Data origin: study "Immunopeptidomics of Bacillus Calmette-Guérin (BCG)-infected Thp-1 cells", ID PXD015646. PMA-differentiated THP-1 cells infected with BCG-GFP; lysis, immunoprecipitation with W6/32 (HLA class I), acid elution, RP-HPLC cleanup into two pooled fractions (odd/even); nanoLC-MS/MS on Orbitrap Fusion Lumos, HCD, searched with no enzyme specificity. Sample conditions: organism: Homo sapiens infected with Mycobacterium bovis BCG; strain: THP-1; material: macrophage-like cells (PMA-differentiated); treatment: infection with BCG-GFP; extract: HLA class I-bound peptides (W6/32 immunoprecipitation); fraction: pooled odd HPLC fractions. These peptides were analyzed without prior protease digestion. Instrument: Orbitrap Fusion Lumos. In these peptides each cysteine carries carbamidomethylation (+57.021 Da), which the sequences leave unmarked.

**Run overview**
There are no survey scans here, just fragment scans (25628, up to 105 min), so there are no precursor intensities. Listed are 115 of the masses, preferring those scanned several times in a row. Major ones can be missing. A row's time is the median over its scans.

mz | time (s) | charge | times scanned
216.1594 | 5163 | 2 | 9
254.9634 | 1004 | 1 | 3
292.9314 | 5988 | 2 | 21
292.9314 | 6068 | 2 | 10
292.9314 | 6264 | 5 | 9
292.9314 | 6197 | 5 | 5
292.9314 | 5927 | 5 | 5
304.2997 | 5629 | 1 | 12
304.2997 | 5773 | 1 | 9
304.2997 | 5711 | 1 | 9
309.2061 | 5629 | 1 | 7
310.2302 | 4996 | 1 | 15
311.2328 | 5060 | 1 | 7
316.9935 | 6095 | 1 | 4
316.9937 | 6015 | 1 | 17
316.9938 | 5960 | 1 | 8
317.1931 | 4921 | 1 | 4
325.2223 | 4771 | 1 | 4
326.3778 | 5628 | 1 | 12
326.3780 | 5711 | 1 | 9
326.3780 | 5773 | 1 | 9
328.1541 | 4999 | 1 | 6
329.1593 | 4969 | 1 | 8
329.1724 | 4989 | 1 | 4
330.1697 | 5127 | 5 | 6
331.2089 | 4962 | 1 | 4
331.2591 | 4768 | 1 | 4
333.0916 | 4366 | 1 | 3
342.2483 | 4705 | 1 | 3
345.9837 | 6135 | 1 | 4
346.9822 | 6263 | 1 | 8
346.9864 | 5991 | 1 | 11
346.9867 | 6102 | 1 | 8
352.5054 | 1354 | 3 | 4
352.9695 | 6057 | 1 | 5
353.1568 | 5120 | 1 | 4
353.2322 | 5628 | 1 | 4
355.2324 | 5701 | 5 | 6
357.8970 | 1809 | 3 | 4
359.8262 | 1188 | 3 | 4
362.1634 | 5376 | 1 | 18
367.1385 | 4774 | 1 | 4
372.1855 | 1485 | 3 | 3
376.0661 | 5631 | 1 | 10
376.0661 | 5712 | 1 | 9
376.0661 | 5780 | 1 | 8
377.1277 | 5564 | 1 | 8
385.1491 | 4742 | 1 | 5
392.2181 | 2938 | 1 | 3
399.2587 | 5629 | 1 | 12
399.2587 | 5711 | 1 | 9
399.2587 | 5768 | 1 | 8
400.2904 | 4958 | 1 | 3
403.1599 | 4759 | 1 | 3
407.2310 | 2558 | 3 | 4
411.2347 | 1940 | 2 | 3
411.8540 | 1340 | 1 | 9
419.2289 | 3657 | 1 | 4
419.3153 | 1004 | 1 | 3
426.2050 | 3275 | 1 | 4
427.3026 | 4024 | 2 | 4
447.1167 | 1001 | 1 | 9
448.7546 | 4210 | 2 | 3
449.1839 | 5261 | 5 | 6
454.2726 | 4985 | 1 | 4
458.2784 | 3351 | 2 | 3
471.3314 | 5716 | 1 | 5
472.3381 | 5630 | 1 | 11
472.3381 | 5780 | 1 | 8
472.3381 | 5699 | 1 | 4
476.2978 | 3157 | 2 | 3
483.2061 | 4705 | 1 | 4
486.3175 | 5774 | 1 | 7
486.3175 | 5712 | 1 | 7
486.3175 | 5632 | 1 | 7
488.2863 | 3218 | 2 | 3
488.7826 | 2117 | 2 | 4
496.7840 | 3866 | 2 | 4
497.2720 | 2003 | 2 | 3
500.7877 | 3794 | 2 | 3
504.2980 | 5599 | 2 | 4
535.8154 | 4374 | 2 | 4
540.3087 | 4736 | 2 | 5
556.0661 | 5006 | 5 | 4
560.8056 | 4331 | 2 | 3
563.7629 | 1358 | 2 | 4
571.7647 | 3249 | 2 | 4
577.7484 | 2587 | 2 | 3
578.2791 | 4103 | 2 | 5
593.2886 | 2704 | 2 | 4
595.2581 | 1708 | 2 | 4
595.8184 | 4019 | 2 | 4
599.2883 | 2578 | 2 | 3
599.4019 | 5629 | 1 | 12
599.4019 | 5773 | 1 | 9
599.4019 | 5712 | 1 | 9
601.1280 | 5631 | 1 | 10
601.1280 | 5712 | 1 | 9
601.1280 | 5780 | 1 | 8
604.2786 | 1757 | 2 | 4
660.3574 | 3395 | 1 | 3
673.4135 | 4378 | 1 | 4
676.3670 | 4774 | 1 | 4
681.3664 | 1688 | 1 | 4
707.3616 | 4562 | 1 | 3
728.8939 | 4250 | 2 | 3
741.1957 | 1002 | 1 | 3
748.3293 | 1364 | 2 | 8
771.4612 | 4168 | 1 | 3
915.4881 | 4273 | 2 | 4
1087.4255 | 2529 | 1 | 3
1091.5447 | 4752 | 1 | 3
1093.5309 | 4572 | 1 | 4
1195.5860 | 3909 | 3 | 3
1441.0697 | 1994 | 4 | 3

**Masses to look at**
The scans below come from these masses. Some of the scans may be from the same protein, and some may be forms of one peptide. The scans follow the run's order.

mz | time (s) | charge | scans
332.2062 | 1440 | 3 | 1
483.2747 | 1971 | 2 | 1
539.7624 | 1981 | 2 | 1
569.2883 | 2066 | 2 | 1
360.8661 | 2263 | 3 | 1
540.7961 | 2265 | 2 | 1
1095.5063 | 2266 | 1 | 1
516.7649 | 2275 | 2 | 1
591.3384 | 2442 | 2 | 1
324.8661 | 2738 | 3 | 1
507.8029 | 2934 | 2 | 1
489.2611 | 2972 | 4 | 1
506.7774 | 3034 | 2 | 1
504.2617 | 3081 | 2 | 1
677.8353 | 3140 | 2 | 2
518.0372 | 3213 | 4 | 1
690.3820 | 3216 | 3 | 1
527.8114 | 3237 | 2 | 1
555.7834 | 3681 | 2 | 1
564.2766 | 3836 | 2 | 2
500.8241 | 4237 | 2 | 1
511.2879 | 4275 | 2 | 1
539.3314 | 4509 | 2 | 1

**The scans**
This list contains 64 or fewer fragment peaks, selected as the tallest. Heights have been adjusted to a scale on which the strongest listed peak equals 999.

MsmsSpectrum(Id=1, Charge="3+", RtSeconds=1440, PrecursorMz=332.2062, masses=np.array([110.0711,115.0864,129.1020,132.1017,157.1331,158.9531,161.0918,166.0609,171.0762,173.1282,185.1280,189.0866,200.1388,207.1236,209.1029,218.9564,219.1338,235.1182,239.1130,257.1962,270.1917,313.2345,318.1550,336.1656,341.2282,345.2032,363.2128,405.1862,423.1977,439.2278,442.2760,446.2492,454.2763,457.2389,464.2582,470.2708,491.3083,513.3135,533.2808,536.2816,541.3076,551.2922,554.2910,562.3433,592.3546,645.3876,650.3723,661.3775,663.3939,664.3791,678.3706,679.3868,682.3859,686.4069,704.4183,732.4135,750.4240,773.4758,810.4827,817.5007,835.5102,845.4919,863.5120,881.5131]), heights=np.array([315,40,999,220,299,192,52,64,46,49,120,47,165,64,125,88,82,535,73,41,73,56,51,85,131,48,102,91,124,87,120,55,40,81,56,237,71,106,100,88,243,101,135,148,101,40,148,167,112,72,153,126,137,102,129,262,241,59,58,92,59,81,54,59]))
Likeliest peptide: LAKKPHTSL, probability 99%
From: Phosphatidylinositol-binding clathrin assembly protein (PICALM, Q13492, Homo sapiens)
Identified fragments:
- imm H, 110.0711
- y1, 132.1017
- a2, 157.1331
- b2, 185.1280
- y2, 219.1338
- PHT-H2O internal, 318.1550
- PHT internal, 336.1656
- KPH internal, 363.2128
- PHTS internal, 423.1977
- y4-H2O, 439.2278
- y4, 457.2389
- KPHT internal, 464.2582
- KKPH internal, 491.3083
- y5-H2O, 536.2816
- y5, 554.2910
- y6-H2O, 664.3791
- y6, 682.3859
- y7, 810.4827
- a8, 835.5102
- b8-H2O, 845.4919
- b8, 863.5120
- y8, 881.5131
Probable second peptide in the scan: RLAEAHAKV/3 at m/z 332.20, with b2 270.1917, b3 341.2282, y4 454.2763, b4 470.2708, b5 541.3076, b6 678.3706

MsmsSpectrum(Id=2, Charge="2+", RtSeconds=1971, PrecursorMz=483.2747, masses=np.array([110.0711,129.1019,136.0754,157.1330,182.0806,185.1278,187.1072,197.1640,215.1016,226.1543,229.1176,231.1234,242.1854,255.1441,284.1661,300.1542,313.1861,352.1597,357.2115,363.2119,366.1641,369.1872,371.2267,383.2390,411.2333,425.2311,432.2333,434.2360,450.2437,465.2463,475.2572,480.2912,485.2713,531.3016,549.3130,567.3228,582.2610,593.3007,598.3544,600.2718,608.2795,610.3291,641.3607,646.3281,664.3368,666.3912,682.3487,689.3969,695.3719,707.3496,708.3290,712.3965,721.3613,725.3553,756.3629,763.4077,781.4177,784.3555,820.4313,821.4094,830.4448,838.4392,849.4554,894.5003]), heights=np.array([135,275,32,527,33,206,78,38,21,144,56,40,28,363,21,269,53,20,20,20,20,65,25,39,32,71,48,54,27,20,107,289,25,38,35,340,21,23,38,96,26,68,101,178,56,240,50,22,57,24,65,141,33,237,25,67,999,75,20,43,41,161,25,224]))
Likeliest peptide: ALDVSPKHV, probability 99%
From: Serine/threonine-protein kinase VRK3 (VRK3, Q8IV63, Homo sapiens)
Identified fragments:
- imm H, 110.0711
- a2, 157.1330
- b2, 185.1278
- VS internal, 187.1072
- DV internal, 215.1016
- PK internal, 226.1543
- LD internal, 229.1176
- y2, 255.1441
- y5^2, 284.1661
- b3, 300.1542
- SPK internal, 313.1861
- PKH internal, 363.2119
- y3, 383.2390
- SPKH internal, 450.2437
- y4, 480.2912
- y5-H2O, 549.3130
- y5, 567.3228
- y6, 666.3912
- y7-H2O, 763.4077
- y7, 781.4177
- b8-H2O, 830.4448
- y8, 894.5003
Probable second peptide in the scan: KLDGAINHV/2 at m/z 483.77, with b2 242.1854, b3 357.2115, y3 369.1872, b5 485.2713, b6 598.3544, y6 610.3291, b7 712.3965, y7 725.3553, y8 838.4392, b8 849.4554

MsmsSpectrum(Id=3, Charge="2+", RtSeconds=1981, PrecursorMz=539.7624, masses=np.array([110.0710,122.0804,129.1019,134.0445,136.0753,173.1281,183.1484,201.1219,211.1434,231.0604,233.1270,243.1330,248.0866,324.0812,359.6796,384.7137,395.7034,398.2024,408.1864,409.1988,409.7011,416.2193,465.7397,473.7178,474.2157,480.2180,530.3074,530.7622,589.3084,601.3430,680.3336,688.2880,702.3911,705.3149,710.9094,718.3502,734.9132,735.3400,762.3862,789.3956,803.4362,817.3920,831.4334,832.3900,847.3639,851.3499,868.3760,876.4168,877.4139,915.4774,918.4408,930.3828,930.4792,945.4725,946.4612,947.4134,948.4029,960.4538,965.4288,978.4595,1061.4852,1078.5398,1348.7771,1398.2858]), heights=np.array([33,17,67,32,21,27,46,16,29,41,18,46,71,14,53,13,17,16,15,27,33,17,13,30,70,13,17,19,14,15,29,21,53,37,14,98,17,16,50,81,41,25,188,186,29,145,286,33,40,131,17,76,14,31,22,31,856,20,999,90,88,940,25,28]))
Likeliest peptide: LPYRATEND, probability 99%
From: Heterogeneous nuclear ribonucleoprotein H (HNRNPH1, P31943, Homo sapiens) (or a close relative)
Identified fragments:
- y1, 134.0445
- imm Y, 136.0753
- a2, 183.1484
- b2, 211.1434
- y2-NH3, 231.0604
- y2, 248.0866
- b7^2, 416.2193
- y8-H2O^2, 474.2157
- b4, 530.3074
- PYRAT internal, 589.3084
- b5, 601.3430
- y6-NH3, 688.2880
- b6, 702.3911
- y6, 705.3149
- PYRATE internal, 718.3502
- a7, 803.4362
- b7, 831.4334
- y7-NH3, 851.3499
- y7, 868.3760
- b8, 945.4725
- y8-H2O, 947.4134
- y8-NH3, 948.4029
- y8, 965.4288
Probable second peptide in the scan: VTDHNLHEL/2 at m/z 539.27, with b2 201.1219, y3 398.2024, b6 680.3336, y6 762.3862, b7 817.3920, y7 877.4139, y8 978.4595

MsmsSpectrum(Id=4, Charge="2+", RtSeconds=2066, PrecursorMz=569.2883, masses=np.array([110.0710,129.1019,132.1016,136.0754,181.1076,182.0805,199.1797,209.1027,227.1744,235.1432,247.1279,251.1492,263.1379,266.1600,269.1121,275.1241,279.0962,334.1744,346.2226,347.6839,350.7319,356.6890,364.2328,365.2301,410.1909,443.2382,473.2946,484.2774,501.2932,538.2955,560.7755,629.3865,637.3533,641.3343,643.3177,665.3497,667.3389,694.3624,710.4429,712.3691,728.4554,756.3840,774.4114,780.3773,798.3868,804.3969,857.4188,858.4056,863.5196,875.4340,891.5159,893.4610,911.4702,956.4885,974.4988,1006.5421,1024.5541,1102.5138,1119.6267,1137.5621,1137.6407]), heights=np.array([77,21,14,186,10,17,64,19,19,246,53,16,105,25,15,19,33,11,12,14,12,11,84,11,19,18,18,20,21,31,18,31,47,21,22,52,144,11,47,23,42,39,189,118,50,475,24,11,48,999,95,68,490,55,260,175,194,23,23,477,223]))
Likeliest peptide: YVAHERLSY, probability 99%
From: Twist-related protein 1 (TWIST1, Q15672, Homo sapiens) (or a close relative)
Identified fragments:
- imm H, 110.0710
- imm Y, 136.0754
- AH-CO internal, 181.1076
- y1, 182.0805
- AH internal, 209.1027
- a2, 235.1432
- b2, 263.1379
- y2, 269.1121
- b3, 334.1744
- y4, 538.2955
- precursor-NH3^2, 560.7755
- y5, 667.3389
- y6, 804.3969
- y7-H2O, 857.4188
- y7-NH3, 858.4056
- y7, 875.4340
- b8, 956.4885
- y8, 974.4988
- precursor, 1137.5621
Probable second peptide in the scan: ILHHKVYDL/2 at m/z 569.33, with y1 132.1016, b2 227.1744, y2 247.1279, b3 364.2328, y3 410.1909, b4 501.2932, b5 629.3865, y5 637.3533, b6 728.4554, y6 774.4114, b7 891.5159, y7 911.4702, b8 1006.5421, y8 1024.5541

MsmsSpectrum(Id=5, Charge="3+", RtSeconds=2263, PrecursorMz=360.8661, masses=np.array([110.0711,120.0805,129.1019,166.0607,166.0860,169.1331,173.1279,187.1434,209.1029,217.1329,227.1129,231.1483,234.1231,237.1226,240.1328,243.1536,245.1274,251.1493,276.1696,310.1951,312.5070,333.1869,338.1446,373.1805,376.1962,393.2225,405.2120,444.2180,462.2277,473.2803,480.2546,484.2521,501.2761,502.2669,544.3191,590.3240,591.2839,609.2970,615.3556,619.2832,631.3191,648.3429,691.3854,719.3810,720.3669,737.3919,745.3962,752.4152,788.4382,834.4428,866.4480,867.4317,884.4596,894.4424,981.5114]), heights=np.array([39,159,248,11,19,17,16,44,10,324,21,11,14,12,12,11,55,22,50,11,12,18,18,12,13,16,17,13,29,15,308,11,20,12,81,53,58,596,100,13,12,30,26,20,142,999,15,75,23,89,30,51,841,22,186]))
Likeliest peptide: VPFKESRAF, probability 99%
From: Maestro heat-like repeat-containing protein family member 1 (MROH1, Q8NDA8, Homo sapiens)
Identified fragments:
- imm F, 120.0805
- y1, 166.0860
- a2, 169.1331
- PF-CO internal, 217.1329
- y2, 237.1226
- PF internal, 245.1274
- FK internal, 276.1696
- ESR internal, 373.1805
- y3-NH3, 376.1962
- y3, 393.2225
- FKE internal, 405.2120
- ESRA internal, 444.2180
- y4, 480.2546
- KESR internal, 501.2761
- PFKE internal, 502.2669
- y5-H2O, 591.2839
- y5, 609.2970
- y6-H2O, 719.3810
- y6-NH3, 720.3669
- y6, 737.3919
- PFKESR internal, 745.3962
- y7-H2O, 866.4480
- y7-NH3, 867.4317
- y7, 884.4596
- y8, 981.5114

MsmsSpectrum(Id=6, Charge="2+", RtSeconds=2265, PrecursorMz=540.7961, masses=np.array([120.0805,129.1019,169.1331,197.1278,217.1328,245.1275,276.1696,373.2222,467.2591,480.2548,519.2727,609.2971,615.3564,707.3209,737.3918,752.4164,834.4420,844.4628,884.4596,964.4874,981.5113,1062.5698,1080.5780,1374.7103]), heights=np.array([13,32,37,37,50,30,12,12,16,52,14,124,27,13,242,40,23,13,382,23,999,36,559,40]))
Same neutral mass as scan 5, at another charge and at about the same time. Shared peaks include scan 5's y4, y5, y6, y7 and y8.
Likeliest peptide: VPFKESRAF, probability 99%
From: Maestro heat-like repeat-containing protein family member 1 (MROH1, Q8NDA8, Homo sapiens)
Identified fragments:
- imm F, 120.0805
- a2, 169.1331
- b2, 197.1278
- PF-CO internal, 217.1328
- PF internal, 245.1275
- FK internal, 276.1696
- PFK internal, 373.2222
- y4, 480.2548
- y5, 609.2971
- y6, 737.3918
- b7, 844.4628
- y7, 884.4596
- y8-NH3, 964.4874
- y8, 981.5113
- precursor, 1080.5780

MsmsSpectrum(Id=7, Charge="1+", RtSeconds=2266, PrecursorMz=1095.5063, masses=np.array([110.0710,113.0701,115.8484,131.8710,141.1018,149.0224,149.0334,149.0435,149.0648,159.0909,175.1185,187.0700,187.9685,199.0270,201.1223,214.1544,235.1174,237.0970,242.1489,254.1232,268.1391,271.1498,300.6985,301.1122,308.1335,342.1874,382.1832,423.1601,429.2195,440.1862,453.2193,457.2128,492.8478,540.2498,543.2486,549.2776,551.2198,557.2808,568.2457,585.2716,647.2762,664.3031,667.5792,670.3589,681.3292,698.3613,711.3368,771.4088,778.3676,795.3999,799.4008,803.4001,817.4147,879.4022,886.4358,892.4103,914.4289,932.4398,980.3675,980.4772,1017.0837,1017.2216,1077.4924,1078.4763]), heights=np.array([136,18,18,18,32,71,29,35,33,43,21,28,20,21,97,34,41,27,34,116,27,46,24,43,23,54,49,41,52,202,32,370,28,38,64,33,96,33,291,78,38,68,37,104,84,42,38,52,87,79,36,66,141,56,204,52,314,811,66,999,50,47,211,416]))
Likeliest peptide: DANRQISEY, probability 99%
From: Leucine-rich repeat flightless-interacting protein 2 (LRRFIP2, Q9Y608, Homo sapiens)
Identified fragments:
- b2, 187.0700
- IS internal, 201.1223
- QI-CO internal, 214.1544
- QI internal, 242.1489
- NR internal, 271.1498
- b3, 301.1122
- ANR internal, 342.1874
- a4, 429.2195
- b4-NH3, 440.1862
- b4, 457.2128
- a5, 557.2808
- b5-NH3, 568.2457
- b5, 585.2716
- a6, 670.3589
- b6-NH3, 681.3292
- b6, 698.3613
- y6-NH3, 778.3676
- y6, 795.3999
- a8, 886.4358
- y7-NH3, 892.4103
- b8, 914.4289
- y8, 980.4772
- precursor-H2O, 1077.4924
- precursor-NH3, 1078.4763

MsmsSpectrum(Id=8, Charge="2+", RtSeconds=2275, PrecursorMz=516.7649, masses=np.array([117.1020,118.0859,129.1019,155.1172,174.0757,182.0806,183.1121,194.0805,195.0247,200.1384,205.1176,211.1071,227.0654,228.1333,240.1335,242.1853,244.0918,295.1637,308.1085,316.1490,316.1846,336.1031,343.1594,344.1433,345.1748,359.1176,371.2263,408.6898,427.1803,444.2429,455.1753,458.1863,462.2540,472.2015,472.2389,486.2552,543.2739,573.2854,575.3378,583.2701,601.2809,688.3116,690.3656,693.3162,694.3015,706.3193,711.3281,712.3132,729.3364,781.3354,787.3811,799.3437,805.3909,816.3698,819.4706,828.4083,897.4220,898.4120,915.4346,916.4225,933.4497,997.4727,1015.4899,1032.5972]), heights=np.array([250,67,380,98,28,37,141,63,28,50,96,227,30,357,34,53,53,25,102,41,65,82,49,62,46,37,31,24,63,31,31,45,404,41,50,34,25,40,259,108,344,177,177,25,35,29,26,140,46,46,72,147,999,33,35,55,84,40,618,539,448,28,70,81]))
Likeliest peptide: VQDDIKESV, probability 99%
From: Proteasome adapter and scaffold protein ECM29 (ECPAS, Q5VYK3, Homo sapiens)
Identified fragments:
- y1, 118.0859
- a2, 200.1384
- y2, 205.1176
- b2-NH3, 211.1071
- b2, 228.1333
- IK internal, 242.1853
- QD internal, 244.0918
- y3-H2O, 316.1490
- b3, 343.1594
- DDI internal, 344.1433
- KES internal, 345.1748
- QDD internal, 359.1176
- IKE internal, 371.2263
- y4-H2O, 444.2429
- b4, 458.1863
- y4, 462.2540
- QDDI internal, 472.2015
- DDIK internal, 472.2389
- DIKE internal, 486.2552
- y5, 575.3378
- y6, 690.3656
- y7-H2O, 787.3811
- y7, 805.3909
- b7, 828.4083
- b8-H2O, 897.4220
- b8-NH3, 898.4120
- b8, 915.4346
- y8-NH3, 916.4225
- y8, 933.4497

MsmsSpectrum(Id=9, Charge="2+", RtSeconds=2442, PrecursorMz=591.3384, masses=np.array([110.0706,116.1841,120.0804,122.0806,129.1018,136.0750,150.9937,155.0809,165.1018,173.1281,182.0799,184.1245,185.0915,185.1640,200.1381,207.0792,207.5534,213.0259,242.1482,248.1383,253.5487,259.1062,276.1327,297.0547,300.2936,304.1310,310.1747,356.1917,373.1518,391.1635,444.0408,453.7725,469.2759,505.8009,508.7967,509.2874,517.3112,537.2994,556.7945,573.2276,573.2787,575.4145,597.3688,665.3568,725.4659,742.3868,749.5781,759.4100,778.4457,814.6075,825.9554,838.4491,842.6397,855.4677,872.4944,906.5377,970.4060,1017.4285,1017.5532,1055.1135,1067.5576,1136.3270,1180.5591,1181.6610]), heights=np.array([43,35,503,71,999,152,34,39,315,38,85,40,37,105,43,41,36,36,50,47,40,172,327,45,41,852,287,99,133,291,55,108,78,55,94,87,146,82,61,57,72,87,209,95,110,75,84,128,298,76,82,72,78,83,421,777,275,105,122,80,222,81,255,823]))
Likeliest peptide: FQKLQNIKY, probability 99%
From: Gem-associated protein 5 (GEMIN5, Q8TEQ6, Homo sapiens)
Identified fragments:
- imm F, 120.0804
- imm Y, 136.0750
- y1, 182.0799
- a2, 248.1383
- b2-NH3, 259.1062
- b2, 276.1327
- y2, 310.1747
- LQN internal, 356.1917
- y7^2, 453.7725
- LQNI internal, 469.2759
- y8-NH3^2, 509.2874
- b4, 517.3112
- y4, 537.2994
- y5, 665.3568
- b6-NH3, 742.3868
- b6, 759.4100
- y6, 778.4457
- b7-NH3, 855.4677
- b7, 872.4944
- y7, 906.5377
- precursor, 1181.6610

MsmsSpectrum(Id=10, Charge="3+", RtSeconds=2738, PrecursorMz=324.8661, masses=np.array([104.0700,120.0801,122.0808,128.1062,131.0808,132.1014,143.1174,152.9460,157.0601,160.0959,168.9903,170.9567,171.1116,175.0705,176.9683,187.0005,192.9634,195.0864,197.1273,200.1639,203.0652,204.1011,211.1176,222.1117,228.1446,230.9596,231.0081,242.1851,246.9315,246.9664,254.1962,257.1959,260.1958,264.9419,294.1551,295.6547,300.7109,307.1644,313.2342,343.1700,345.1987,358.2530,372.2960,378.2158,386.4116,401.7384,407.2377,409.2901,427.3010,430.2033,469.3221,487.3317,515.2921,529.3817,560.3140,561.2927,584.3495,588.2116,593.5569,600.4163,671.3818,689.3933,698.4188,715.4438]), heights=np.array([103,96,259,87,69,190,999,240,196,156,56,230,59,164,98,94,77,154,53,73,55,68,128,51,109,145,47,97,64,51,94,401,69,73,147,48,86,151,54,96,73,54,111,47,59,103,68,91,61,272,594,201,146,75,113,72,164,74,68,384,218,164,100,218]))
Likeliest peptide: GLSDARLKL, probability 98%
From: Polymerase delta-interacting protein 3 (POLDIP3, Q9BY77, Homo sapiens)
Identified fragments:
- y1, 132.1014
- a2, 143.1174
- b2, 171.1116
- y2-H2O, 242.1851
- y2, 260.1958
- y5^2, 300.7109
- DAR internal, 343.1700
- y7^2, 401.7384
- SDAR internal, 430.2033
- ARLK internal, 469.3221
- y4, 529.3817
- y5, 600.4163
- y6-NH3, 698.4188
- y6, 715.4438

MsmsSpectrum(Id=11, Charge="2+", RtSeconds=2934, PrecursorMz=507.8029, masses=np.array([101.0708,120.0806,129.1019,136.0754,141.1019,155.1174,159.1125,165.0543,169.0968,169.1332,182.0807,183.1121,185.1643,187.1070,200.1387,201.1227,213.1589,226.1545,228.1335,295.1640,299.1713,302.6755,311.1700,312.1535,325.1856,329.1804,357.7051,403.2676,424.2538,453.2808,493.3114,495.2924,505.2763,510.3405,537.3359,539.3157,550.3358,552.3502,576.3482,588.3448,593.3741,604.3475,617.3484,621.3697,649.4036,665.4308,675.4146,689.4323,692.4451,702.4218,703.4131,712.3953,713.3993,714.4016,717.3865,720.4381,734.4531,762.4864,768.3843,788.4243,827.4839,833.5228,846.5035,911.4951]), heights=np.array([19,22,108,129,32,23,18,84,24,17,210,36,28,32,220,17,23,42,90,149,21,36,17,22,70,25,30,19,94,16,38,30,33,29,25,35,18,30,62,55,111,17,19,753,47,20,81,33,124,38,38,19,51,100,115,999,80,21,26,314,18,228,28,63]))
Likeliest peptide: APKPVQVLY, probability 85%; or AKPPVNLLY, probability 10%
From: Neurobeachin-like protein 2 (NBEAL2, Q6ZNJ1, Homo sapiens)
Identified fragments, taking the likeliest candidate:
- imm Q, 101.0708
- imm Y, 136.0754
- a2, 141.1019
- b2, 169.0968
- y1, 182.0807
- VL-CO internal, 185.1643
- VQ-CO internal, 200.1387
- VL internal, 213.1589
- PK internal, 226.1545
- VQ internal, 228.1335
- y2, 295.1640
- b6-NH3^2, 302.6755
- PVQ internal, 325.1856
- PVQV internal, 424.2538
- KPVQ internal, 453.2808
- b5, 493.3114
- PVQVL internal, 537.3359
- PKPVQ internal, 550.3358
- a6, 593.3741
- b6-NH3, 604.3475
- b6, 621.3697
- PKPVQV internal, 649.4036
- a7, 692.4451
- b7-H2O, 702.4218
- b7-NH3, 703.4131
- b7, 720.4381
- b8, 833.5228
- y7, 846.5035

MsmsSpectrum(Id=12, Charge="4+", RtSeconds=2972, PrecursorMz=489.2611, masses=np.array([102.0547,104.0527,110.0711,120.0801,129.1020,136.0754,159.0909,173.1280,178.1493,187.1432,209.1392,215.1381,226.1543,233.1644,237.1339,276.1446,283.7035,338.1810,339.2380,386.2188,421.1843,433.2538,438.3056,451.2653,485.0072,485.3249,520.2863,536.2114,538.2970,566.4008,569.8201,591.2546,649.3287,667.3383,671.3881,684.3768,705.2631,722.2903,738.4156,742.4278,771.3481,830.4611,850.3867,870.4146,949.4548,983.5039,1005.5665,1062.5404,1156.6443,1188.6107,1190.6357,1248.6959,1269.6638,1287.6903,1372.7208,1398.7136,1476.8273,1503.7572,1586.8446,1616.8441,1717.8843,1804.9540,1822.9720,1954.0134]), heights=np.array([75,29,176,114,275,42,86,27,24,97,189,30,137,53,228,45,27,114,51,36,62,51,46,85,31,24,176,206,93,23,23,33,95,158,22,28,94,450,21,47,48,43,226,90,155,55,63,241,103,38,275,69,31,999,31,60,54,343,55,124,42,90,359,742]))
Likeliest peptide: unassigned

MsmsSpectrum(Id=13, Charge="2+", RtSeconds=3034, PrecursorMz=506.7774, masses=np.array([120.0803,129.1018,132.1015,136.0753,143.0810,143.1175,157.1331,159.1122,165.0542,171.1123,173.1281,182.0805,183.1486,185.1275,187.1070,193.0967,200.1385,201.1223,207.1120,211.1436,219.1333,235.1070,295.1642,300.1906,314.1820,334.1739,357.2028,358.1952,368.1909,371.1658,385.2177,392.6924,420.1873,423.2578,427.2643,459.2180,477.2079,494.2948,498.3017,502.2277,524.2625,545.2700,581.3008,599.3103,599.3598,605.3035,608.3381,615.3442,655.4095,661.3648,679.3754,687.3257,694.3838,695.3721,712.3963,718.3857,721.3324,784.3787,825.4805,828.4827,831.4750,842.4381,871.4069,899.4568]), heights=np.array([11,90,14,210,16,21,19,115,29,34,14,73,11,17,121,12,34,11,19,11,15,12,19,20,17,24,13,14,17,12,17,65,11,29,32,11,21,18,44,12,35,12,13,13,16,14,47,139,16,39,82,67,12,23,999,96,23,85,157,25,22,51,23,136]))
Likeliest peptide: LGYANAKIY, probability 99%
From: Eukaryotic translation initiation factor 2 subunit 3 (EIF2S3, P41091, Homo sapiens) (or a close relative)
Identified fragments:
- imm Y, 136.0753
- a2, 143.1175
- b2, 171.1123
- y1, 182.0805
- y2, 295.1642
- NAK internal, 314.1820
- b3, 334.1739
- ANAK internal, 385.2177
- YANA internal, 420.1873
- y3, 423.2578
- NAKI internal, 427.2643
- y4, 494.2948
- b5-NH3, 502.2277
- y5, 608.3381
- y6, 679.3754
- b7, 718.3857
- b8, 831.4750
- y7, 842.4381
- y8, 899.4568

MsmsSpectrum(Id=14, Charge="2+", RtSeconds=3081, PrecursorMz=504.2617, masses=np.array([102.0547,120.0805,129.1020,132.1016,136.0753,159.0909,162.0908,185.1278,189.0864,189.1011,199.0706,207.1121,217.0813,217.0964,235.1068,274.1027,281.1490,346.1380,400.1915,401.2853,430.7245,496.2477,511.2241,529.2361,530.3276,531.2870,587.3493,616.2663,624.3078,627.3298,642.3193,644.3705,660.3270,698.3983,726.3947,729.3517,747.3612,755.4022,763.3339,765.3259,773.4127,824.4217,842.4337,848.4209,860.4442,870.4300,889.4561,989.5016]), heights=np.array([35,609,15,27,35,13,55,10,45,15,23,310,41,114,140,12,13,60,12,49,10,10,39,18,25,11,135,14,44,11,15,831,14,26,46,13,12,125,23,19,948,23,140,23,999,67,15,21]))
Likeliest peptide: FSEGGERLL, probability 99%
From: mRNA decay activator protein ZFP36L1 (ZFP36L1, Q07352, Homo sapiens)
Identified fragments:
- imm E, 102.0547
- imm F, 120.0805
- y1, 132.1016
- SE-CO internal, 189.0864
- SE-H2O internal, 199.0706
- a2, 207.1121
- SE internal, 217.0813
- b2-H2O, 217.0964
- b2, 235.1068
- SEG internal, 274.1027
- b3-H2O, 346.1380
- GGER internal, 400.1915
- y3, 401.2853
- y8^2, 430.7245
- y4, 530.3276
- y5, 587.3493
- y6, 644.3705
- y7-H2O, 755.4022
- b7, 763.3339
- y7, 773.4127
- y8-H2O, 842.4337
- y8, 860.4442

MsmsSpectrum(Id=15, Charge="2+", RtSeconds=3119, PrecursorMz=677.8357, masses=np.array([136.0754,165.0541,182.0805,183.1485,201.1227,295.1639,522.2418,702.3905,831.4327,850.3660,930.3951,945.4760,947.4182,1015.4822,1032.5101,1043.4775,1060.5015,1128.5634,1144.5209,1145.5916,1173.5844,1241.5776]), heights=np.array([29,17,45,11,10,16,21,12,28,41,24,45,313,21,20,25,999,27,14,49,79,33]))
Relative to scan 3, this peptide measures about 276.15 Da heavier. Shared peaks include scan 3's b6, b7 and b8. Shifted by that mass: scan 3's y7 to 1144.5209 (y9 here), y8 to 1241.5776 (y10 here).
Likeliest peptide: LPYRATENDIY, probability 99%
From: Heterogeneous nuclear ribonucleoprotein H (HNRNPH1, P31943, Homo sapiens) (or a close relative)
Identified fragments:
- imm Y, 136.0754
- y1, 182.0805
- a2, 183.1485
- y2, 295.1639
- b9-NH3^2, 522.2418
- b6, 702.3905
- b7, 831.4327
- b8, 945.4760
- a9, 1032.5101
- b9-NH3, 1043.4775
- b9, 1060.5015
- y9, 1144.5209
- a10, 1145.5916
- b10, 1173.5844
- y10, 1241.5776

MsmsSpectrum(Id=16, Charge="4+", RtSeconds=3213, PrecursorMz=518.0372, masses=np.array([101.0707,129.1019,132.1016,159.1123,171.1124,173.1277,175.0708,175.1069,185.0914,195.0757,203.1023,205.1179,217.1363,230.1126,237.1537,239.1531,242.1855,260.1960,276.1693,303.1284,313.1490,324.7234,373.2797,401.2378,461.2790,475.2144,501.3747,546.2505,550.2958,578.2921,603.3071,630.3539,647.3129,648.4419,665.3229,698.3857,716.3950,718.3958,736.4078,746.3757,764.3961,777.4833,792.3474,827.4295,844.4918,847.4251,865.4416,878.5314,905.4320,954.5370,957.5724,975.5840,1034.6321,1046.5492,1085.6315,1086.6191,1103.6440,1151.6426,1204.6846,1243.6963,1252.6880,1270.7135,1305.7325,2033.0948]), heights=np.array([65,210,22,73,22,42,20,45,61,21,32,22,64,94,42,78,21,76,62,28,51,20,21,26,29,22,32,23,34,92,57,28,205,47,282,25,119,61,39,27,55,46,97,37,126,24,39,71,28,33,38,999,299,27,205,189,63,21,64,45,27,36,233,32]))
Likeliest peptide: FKSSGASVTTQPTEFKIKL, probability 99%
From: Polymerase delta-interacting protein 3 (POLDIP3, Q9BY77, Homo sapiens)
Identified fragments:
- imm Q, 101.0707
- y1, 132.1016
- SS internal, 175.0708
- TT-CO internal, 175.1069
- TT-H2O internal, 185.0914
- TT internal, 203.1023
- TQ internal, 230.1126
- y2-H2O, 242.1855
- y2, 260.1960
- b2, 276.1693
- SSGA internal, 303.1284
- y5^2, 324.7234
- y3, 373.2797
- PTEF internal, 475.2144
- y4, 501.3747
- a6, 550.2958
- b6, 578.2921
- PTEFK internal, 603.3071
- b7-H2O, 647.3129
- y5, 648.4419
- b7, 665.3229
- PTEFKI internal, 716.3950
- b8-H2O, 746.3757
- b8, 764.3961
- y6, 777.4833
- b9-H2O, 847.4251
- b9, 865.4416
- y7, 878.5314
- y8-H2O, 957.5724
- y8, 975.5840
- y9-H2O, 1085.6315
- y9-NH3, 1086.6191
- y9, 1103.6440
- y10, 1204.6846
- y11, 1305.7325

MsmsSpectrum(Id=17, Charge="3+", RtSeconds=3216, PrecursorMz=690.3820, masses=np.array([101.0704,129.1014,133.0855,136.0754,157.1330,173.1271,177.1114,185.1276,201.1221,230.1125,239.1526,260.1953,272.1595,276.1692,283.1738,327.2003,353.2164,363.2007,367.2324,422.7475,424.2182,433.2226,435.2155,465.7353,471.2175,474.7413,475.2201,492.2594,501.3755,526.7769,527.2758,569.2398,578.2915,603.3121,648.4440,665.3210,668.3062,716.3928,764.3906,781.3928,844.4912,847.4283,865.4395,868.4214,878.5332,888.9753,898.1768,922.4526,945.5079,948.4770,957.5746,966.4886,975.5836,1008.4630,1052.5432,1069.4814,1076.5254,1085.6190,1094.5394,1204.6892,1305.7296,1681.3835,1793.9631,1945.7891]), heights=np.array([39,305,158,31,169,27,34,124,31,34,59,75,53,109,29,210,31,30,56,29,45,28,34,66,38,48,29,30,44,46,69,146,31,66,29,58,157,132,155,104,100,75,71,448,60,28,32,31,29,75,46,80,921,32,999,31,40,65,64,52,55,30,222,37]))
Same neutral mass as scan 16, at another charge and at about the same time. Shared peaks include scan 16's b9, y2, y4, y5, y7, y8, y10 and y11.
Likeliest peptide: FKSSGASVTTQPTEFKIKL, probability 99%
From: Polymerase delta-interacting protein 3 (POLDIP3, Q9BY77, Homo sapiens)
Identified fragments:
- imm Q, 101.0704
- y2, 260.1953
- b2, 276.1692
- b3, 363.2007
- b9-H2O^2, 424.2182
- b9^2, 433.2226
- b10-H2O^2, 474.7413
- PTEF internal, 475.2201
- y4, 501.3755
- b6, 578.2915
- PTEFK internal, 603.3121
- y5, 648.4440
- b7, 665.3210
- PTEFKI internal, 716.3928
- b8, 764.3906
- b9-H2O, 847.4283
- b9, 865.4395
- y7, 878.5332
- y17-NH3^2, 888.9753
- b10-H2O, 948.4770
- y8-H2O, 957.5746
- b10, 966.4886
- y8, 975.5836
- b11-H2O, 1076.5254
- y9-H2O, 1085.6190
- b11, 1094.5394
- y10, 1204.6892
- y11, 1305.7296
- y17, 1793.9631

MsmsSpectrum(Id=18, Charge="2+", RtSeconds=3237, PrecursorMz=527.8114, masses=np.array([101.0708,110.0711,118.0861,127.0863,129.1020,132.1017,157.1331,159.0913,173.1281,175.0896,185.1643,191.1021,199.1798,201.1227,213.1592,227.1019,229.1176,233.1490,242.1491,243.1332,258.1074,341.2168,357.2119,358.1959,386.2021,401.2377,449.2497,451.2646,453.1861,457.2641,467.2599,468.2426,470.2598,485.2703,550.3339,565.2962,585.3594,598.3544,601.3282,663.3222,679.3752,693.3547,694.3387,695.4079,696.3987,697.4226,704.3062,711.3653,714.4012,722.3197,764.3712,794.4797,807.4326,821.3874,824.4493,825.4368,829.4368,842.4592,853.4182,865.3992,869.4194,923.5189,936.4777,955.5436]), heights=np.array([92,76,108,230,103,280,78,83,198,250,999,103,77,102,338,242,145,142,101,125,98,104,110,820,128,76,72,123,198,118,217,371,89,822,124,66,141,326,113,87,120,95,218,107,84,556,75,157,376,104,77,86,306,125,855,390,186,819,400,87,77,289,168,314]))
Likeliest peptide: VLQEKVPEI, probability 99%
From: Maestro heat-like repeat-containing protein family member 1 (MROH1, Q8NDA8, Homo sapiens)
Identified fragments:
- imm Q, 101.0708
- y1, 132.1017
- a2, 185.1643
- b2, 213.1592
- PE internal, 227.1019
- LQ internal, 242.1491
- y2-H2O, 243.1332
- QE internal, 258.1074
- b3, 341.2168
- EKV internal, 357.2119
- y3, 358.1959
- QEK internal, 386.2021
- y4, 457.2641
- b4, 470.2598
- QEKV internal, 485.2703
- y5, 585.3594
- b5, 598.3544
- b6, 697.4226
- y6, 714.4012
- b7, 794.4797
- y7-H2O, 824.4493
- y7-NH3, 825.4368
- y7, 842.4592
- b8, 923.5189
- y8, 955.5436

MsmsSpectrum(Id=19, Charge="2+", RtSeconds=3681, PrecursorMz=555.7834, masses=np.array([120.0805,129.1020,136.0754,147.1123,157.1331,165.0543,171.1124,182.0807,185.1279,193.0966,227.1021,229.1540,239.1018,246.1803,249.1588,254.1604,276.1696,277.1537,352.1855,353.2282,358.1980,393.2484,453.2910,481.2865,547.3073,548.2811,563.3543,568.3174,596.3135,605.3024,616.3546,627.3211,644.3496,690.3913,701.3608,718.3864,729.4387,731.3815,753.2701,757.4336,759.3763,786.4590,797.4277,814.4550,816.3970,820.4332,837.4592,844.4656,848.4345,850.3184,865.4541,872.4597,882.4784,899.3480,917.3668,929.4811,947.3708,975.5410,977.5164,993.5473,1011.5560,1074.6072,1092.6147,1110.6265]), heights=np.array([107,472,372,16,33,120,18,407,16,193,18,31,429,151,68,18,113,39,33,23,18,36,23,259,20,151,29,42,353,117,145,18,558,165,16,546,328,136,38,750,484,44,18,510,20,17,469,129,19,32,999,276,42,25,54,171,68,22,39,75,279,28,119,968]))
Likeliest peptide: DPRVQYLGY, probability 99%
From: Terminal uridylyltransferase 4 (TUT4, Q5TAX3, Homo sapiens)
Identified fragments:
- imm Y, 136.0754
- y1, 182.0807
- y2, 239.1018
- y3, 352.1855
- PRV internal, 353.2282
- PRVQ internal, 481.2865
- a5, 568.3174
- b5, 596.3135
- PRVQY internal, 644.3496
- a6, 731.3815
- PRVQYL internal, 757.4336
- b6, 759.3763
- a7, 844.4656
- b7, 872.4597
- b8, 929.4811

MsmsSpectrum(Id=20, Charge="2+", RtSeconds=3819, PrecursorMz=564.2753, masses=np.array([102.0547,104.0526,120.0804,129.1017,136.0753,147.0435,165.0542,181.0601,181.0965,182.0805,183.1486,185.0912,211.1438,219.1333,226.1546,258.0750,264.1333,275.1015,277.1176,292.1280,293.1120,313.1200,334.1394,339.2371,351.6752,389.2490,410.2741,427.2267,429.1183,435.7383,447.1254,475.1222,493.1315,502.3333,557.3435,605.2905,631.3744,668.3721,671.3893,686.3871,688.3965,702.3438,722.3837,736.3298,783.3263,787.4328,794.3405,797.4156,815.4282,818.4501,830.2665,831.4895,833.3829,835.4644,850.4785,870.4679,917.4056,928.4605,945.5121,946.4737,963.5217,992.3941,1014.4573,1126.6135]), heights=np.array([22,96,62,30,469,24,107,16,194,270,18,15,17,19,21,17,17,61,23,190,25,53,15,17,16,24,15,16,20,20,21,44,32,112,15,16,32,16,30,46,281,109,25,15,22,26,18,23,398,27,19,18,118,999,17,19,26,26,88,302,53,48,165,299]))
Likeliest peptide: LPKAFEEMY, probability 99%
From: Tudor domain-containing protein 7 (TDRD7, Q8NHU6, Homo sapiens)
Identified fragments:
- imm E, 102.0547
- imm M, 104.0526
- imm F, 120.0804
- imm Y, 136.0753
- y1, 182.0805
- a2, 183.1486
- b2, 211.1438
- y2, 313.1200
- b3, 339.2371
- b4, 410.2741
- b5, 557.3435
- b6-H2O, 668.3721
- b6, 686.3871
- PKAFEE internal, 702.3438
- a7, 787.4328
- b7-H2O, 797.4156
- b7, 815.4282
- y7, 917.4056
- b8-H2O, 928.4605
- b8, 946.4737
- y8, 1014.4573

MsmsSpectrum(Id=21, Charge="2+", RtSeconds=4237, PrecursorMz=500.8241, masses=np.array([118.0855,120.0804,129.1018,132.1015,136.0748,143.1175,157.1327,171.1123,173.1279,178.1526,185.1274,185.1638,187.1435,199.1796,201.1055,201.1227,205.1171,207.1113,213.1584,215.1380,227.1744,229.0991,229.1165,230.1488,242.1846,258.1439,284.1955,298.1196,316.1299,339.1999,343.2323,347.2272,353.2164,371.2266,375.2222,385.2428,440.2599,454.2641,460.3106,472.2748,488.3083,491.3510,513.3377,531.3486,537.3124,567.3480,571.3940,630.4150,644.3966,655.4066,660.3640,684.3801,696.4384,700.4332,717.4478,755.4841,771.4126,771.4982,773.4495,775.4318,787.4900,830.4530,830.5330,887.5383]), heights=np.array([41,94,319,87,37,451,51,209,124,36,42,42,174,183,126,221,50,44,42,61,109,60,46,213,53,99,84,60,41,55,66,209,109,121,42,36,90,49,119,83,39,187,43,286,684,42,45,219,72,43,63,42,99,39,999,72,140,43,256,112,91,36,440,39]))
Likeliest peptide: GLISVALTKV, probability 99%
From: Heparan-alpha-glucosaminide N-acetyltransferase (HGSNAT, Q68CP4, Homo sapiens)
Identified fragments:
- y1, 118.0855
- a2, 143.1175
- AL-CO internal, 157.1327
- b2, 171.1123
- IS-CO internal, 173.1279
- AL internal, 185.1274
- LT-CO internal, 187.1435
- LI-CO internal, 199.1796
- IS internal, 201.1227
- LT internal, 215.1380
- LI internal, 227.1744
- TK internal, 230.1488
- SVA internal, 258.1439
- b3, 284.1955
- a4, 343.2323
- y3, 347.2272
- b4-H2O, 353.2164
- b4, 371.2266
- VALT internal, 385.2428
- y4, 460.3106
- y5-H2O, 513.3377
- y5, 531.3486
- y6, 630.4150
- y7, 717.4478
- y8, 830.5330

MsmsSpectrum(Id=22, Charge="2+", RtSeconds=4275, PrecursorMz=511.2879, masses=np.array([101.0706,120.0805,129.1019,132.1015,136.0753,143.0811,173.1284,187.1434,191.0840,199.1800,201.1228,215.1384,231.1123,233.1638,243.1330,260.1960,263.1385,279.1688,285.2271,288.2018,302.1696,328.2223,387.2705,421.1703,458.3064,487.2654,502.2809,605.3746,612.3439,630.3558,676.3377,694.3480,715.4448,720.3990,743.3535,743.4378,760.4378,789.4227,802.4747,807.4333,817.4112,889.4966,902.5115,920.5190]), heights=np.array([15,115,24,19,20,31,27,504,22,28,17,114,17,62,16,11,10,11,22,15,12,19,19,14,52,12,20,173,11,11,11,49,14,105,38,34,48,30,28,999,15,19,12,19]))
Likeliest peptide: TLSDFAVRL, probability 99%
From: Neurobeachin-like protein 2 (NBEAL2, Q6ZNJ1, Homo sapiens)
Identified fragments:
- imm F, 120.0805
- y1, 132.1015
- LS-CO internal, 173.1284
- a2, 187.1434
- LS internal, 201.1228
- b2, 215.1384
- y2, 288.2018
- b3, 302.1696
- y3, 387.2705
- SDFA internal, 421.1703
- y4, 458.3064
- precursor-H2O^2, 502.2809
- y5, 605.3746
- y6, 720.3990
- y7-H2O, 789.4227
- y7, 807.4333
- y8-H2O, 902.5115
- y8, 920.5190

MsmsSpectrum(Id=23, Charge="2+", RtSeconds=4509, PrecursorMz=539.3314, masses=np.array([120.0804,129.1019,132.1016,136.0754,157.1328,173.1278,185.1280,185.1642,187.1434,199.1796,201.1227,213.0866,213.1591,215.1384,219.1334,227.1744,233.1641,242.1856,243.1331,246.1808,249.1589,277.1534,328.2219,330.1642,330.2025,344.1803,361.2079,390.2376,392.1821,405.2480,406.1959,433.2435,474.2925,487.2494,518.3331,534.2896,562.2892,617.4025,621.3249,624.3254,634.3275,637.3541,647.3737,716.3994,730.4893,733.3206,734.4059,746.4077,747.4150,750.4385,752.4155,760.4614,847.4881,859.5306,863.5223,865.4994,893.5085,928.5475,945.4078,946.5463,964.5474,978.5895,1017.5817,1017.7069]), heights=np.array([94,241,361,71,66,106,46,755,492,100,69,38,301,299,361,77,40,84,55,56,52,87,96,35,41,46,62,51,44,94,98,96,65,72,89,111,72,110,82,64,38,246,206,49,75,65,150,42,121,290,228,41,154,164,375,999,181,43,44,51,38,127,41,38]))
Likeliest peptide: VIIKYLESL, probability 99%
From: Sorting nexin-2 (SNX2, O60749, Homo sapiens)
Identified fragments:
- y1, 132.1016
- imm Y, 136.0754
- a2, 185.1642
- II-CO internal, 199.1796
- y2-H2O, 201.1227
- b2, 213.1591
- LE-CO internal, 215.1384
- y2, 219.1334
- II internal, 227.1744
- IK internal, 242.1856
- LE internal, 243.1331
- YL-CO internal, 249.1589
- YL internal, 277.1534
- y3-H2O, 330.1642
- IKY internal, 405.2480
- YLE internal, 406.1959
- IIKY internal, 518.3331
- KYLE internal, 534.2896
- b5, 617.4025
- y5, 624.3254
- b6, 730.4893
- y6-H2O, 734.4059
- y6, 752.4155
- y7-H2O, 847.4881
- b7, 859.5306
- y7, 865.4994
- b8-H2O, 928.5475
- b8, 946.5463
- y8, 978.5895

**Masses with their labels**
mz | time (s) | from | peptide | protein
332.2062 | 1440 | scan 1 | LAKKPHTSL | PICALM
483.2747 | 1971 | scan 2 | ALDVSPKHV | VRK3
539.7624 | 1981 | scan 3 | LPYRATEND | HNRNPH1 (or a close relative)
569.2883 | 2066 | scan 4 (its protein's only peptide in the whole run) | YVAHERLSY | TWIST1 (or a close relative) (rests on one peptide)
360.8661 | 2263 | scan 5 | VPFKESRAF | MROH1
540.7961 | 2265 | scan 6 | VPFKESRAF | MROH1
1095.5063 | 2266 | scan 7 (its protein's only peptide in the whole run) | DANRQISEY | LRRFIP2 (rests on one peptide)
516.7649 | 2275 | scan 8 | VQDDIKESV | ECPAS
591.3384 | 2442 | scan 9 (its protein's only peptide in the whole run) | FQKLQNIKY | GEMIN5 (rests on one peptide)
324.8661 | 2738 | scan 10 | GLSDARLKL | POLDIP3
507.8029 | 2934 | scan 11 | APKPVQVLY | NBEAL2
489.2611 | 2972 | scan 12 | unknown | -
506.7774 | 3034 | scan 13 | LGYANAKIY | EIF2S3 (or a close relative)
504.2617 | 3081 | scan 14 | FSEGGERLL | ZFP36L1
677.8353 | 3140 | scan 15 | LPYRATENDIY | HNRNPH1 (or a close relative)
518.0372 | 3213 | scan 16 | FKSSGASVTTQPTEFKIKL | POLDIP3
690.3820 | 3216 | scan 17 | FKSSGASVTTQPTEFKIKL | POLDIP3
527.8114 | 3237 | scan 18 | VLQEKVPEI | MROH1
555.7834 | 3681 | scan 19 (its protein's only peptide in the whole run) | DPRVQYLGY | TUT4 (rests on one peptide)
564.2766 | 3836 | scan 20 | LPKAFEEMY | TDRD7
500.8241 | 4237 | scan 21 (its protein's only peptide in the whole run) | GLISVALTKV | HGSNAT (rests on one peptide)
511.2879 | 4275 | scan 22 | TLSDFAVRL | NBEAL2
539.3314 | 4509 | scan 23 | VIIKYLESL | SNX2

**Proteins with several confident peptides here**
- Scans 3 and 15: 2 peptides of Heterogeneous nuclear ribonucleoprotein H (HNRNPH1, P31943, Homo sapiens). These scans cover residues 296-306 of its 449 residues. Each could also come from a close relative.
- Scans 5, 6 and 18: 2 peptides of Maestro heat-like repeat-containing protein family member 1 (MROH1, Q8NDA8, Homo sapiens). These scans cover residues 1087-1095 and 1174-1182 of its 1641 residues.
- Scans 10, 16 and 17: 2 peptides of Polymerase delta-interacting protein 3 (POLDIP3, Q9BY77, Homo sapiens). These scans cover residues 61-69 and 403-421 of its 421 residues.
- Scans 11 and 22: 2 peptides of Neurobeachin-like protein 2 (NBEAL2, Q6ZNJ1, Homo sapiens). These scans cover residues 1031-1039 and 2542-2550 of its 2754 residues.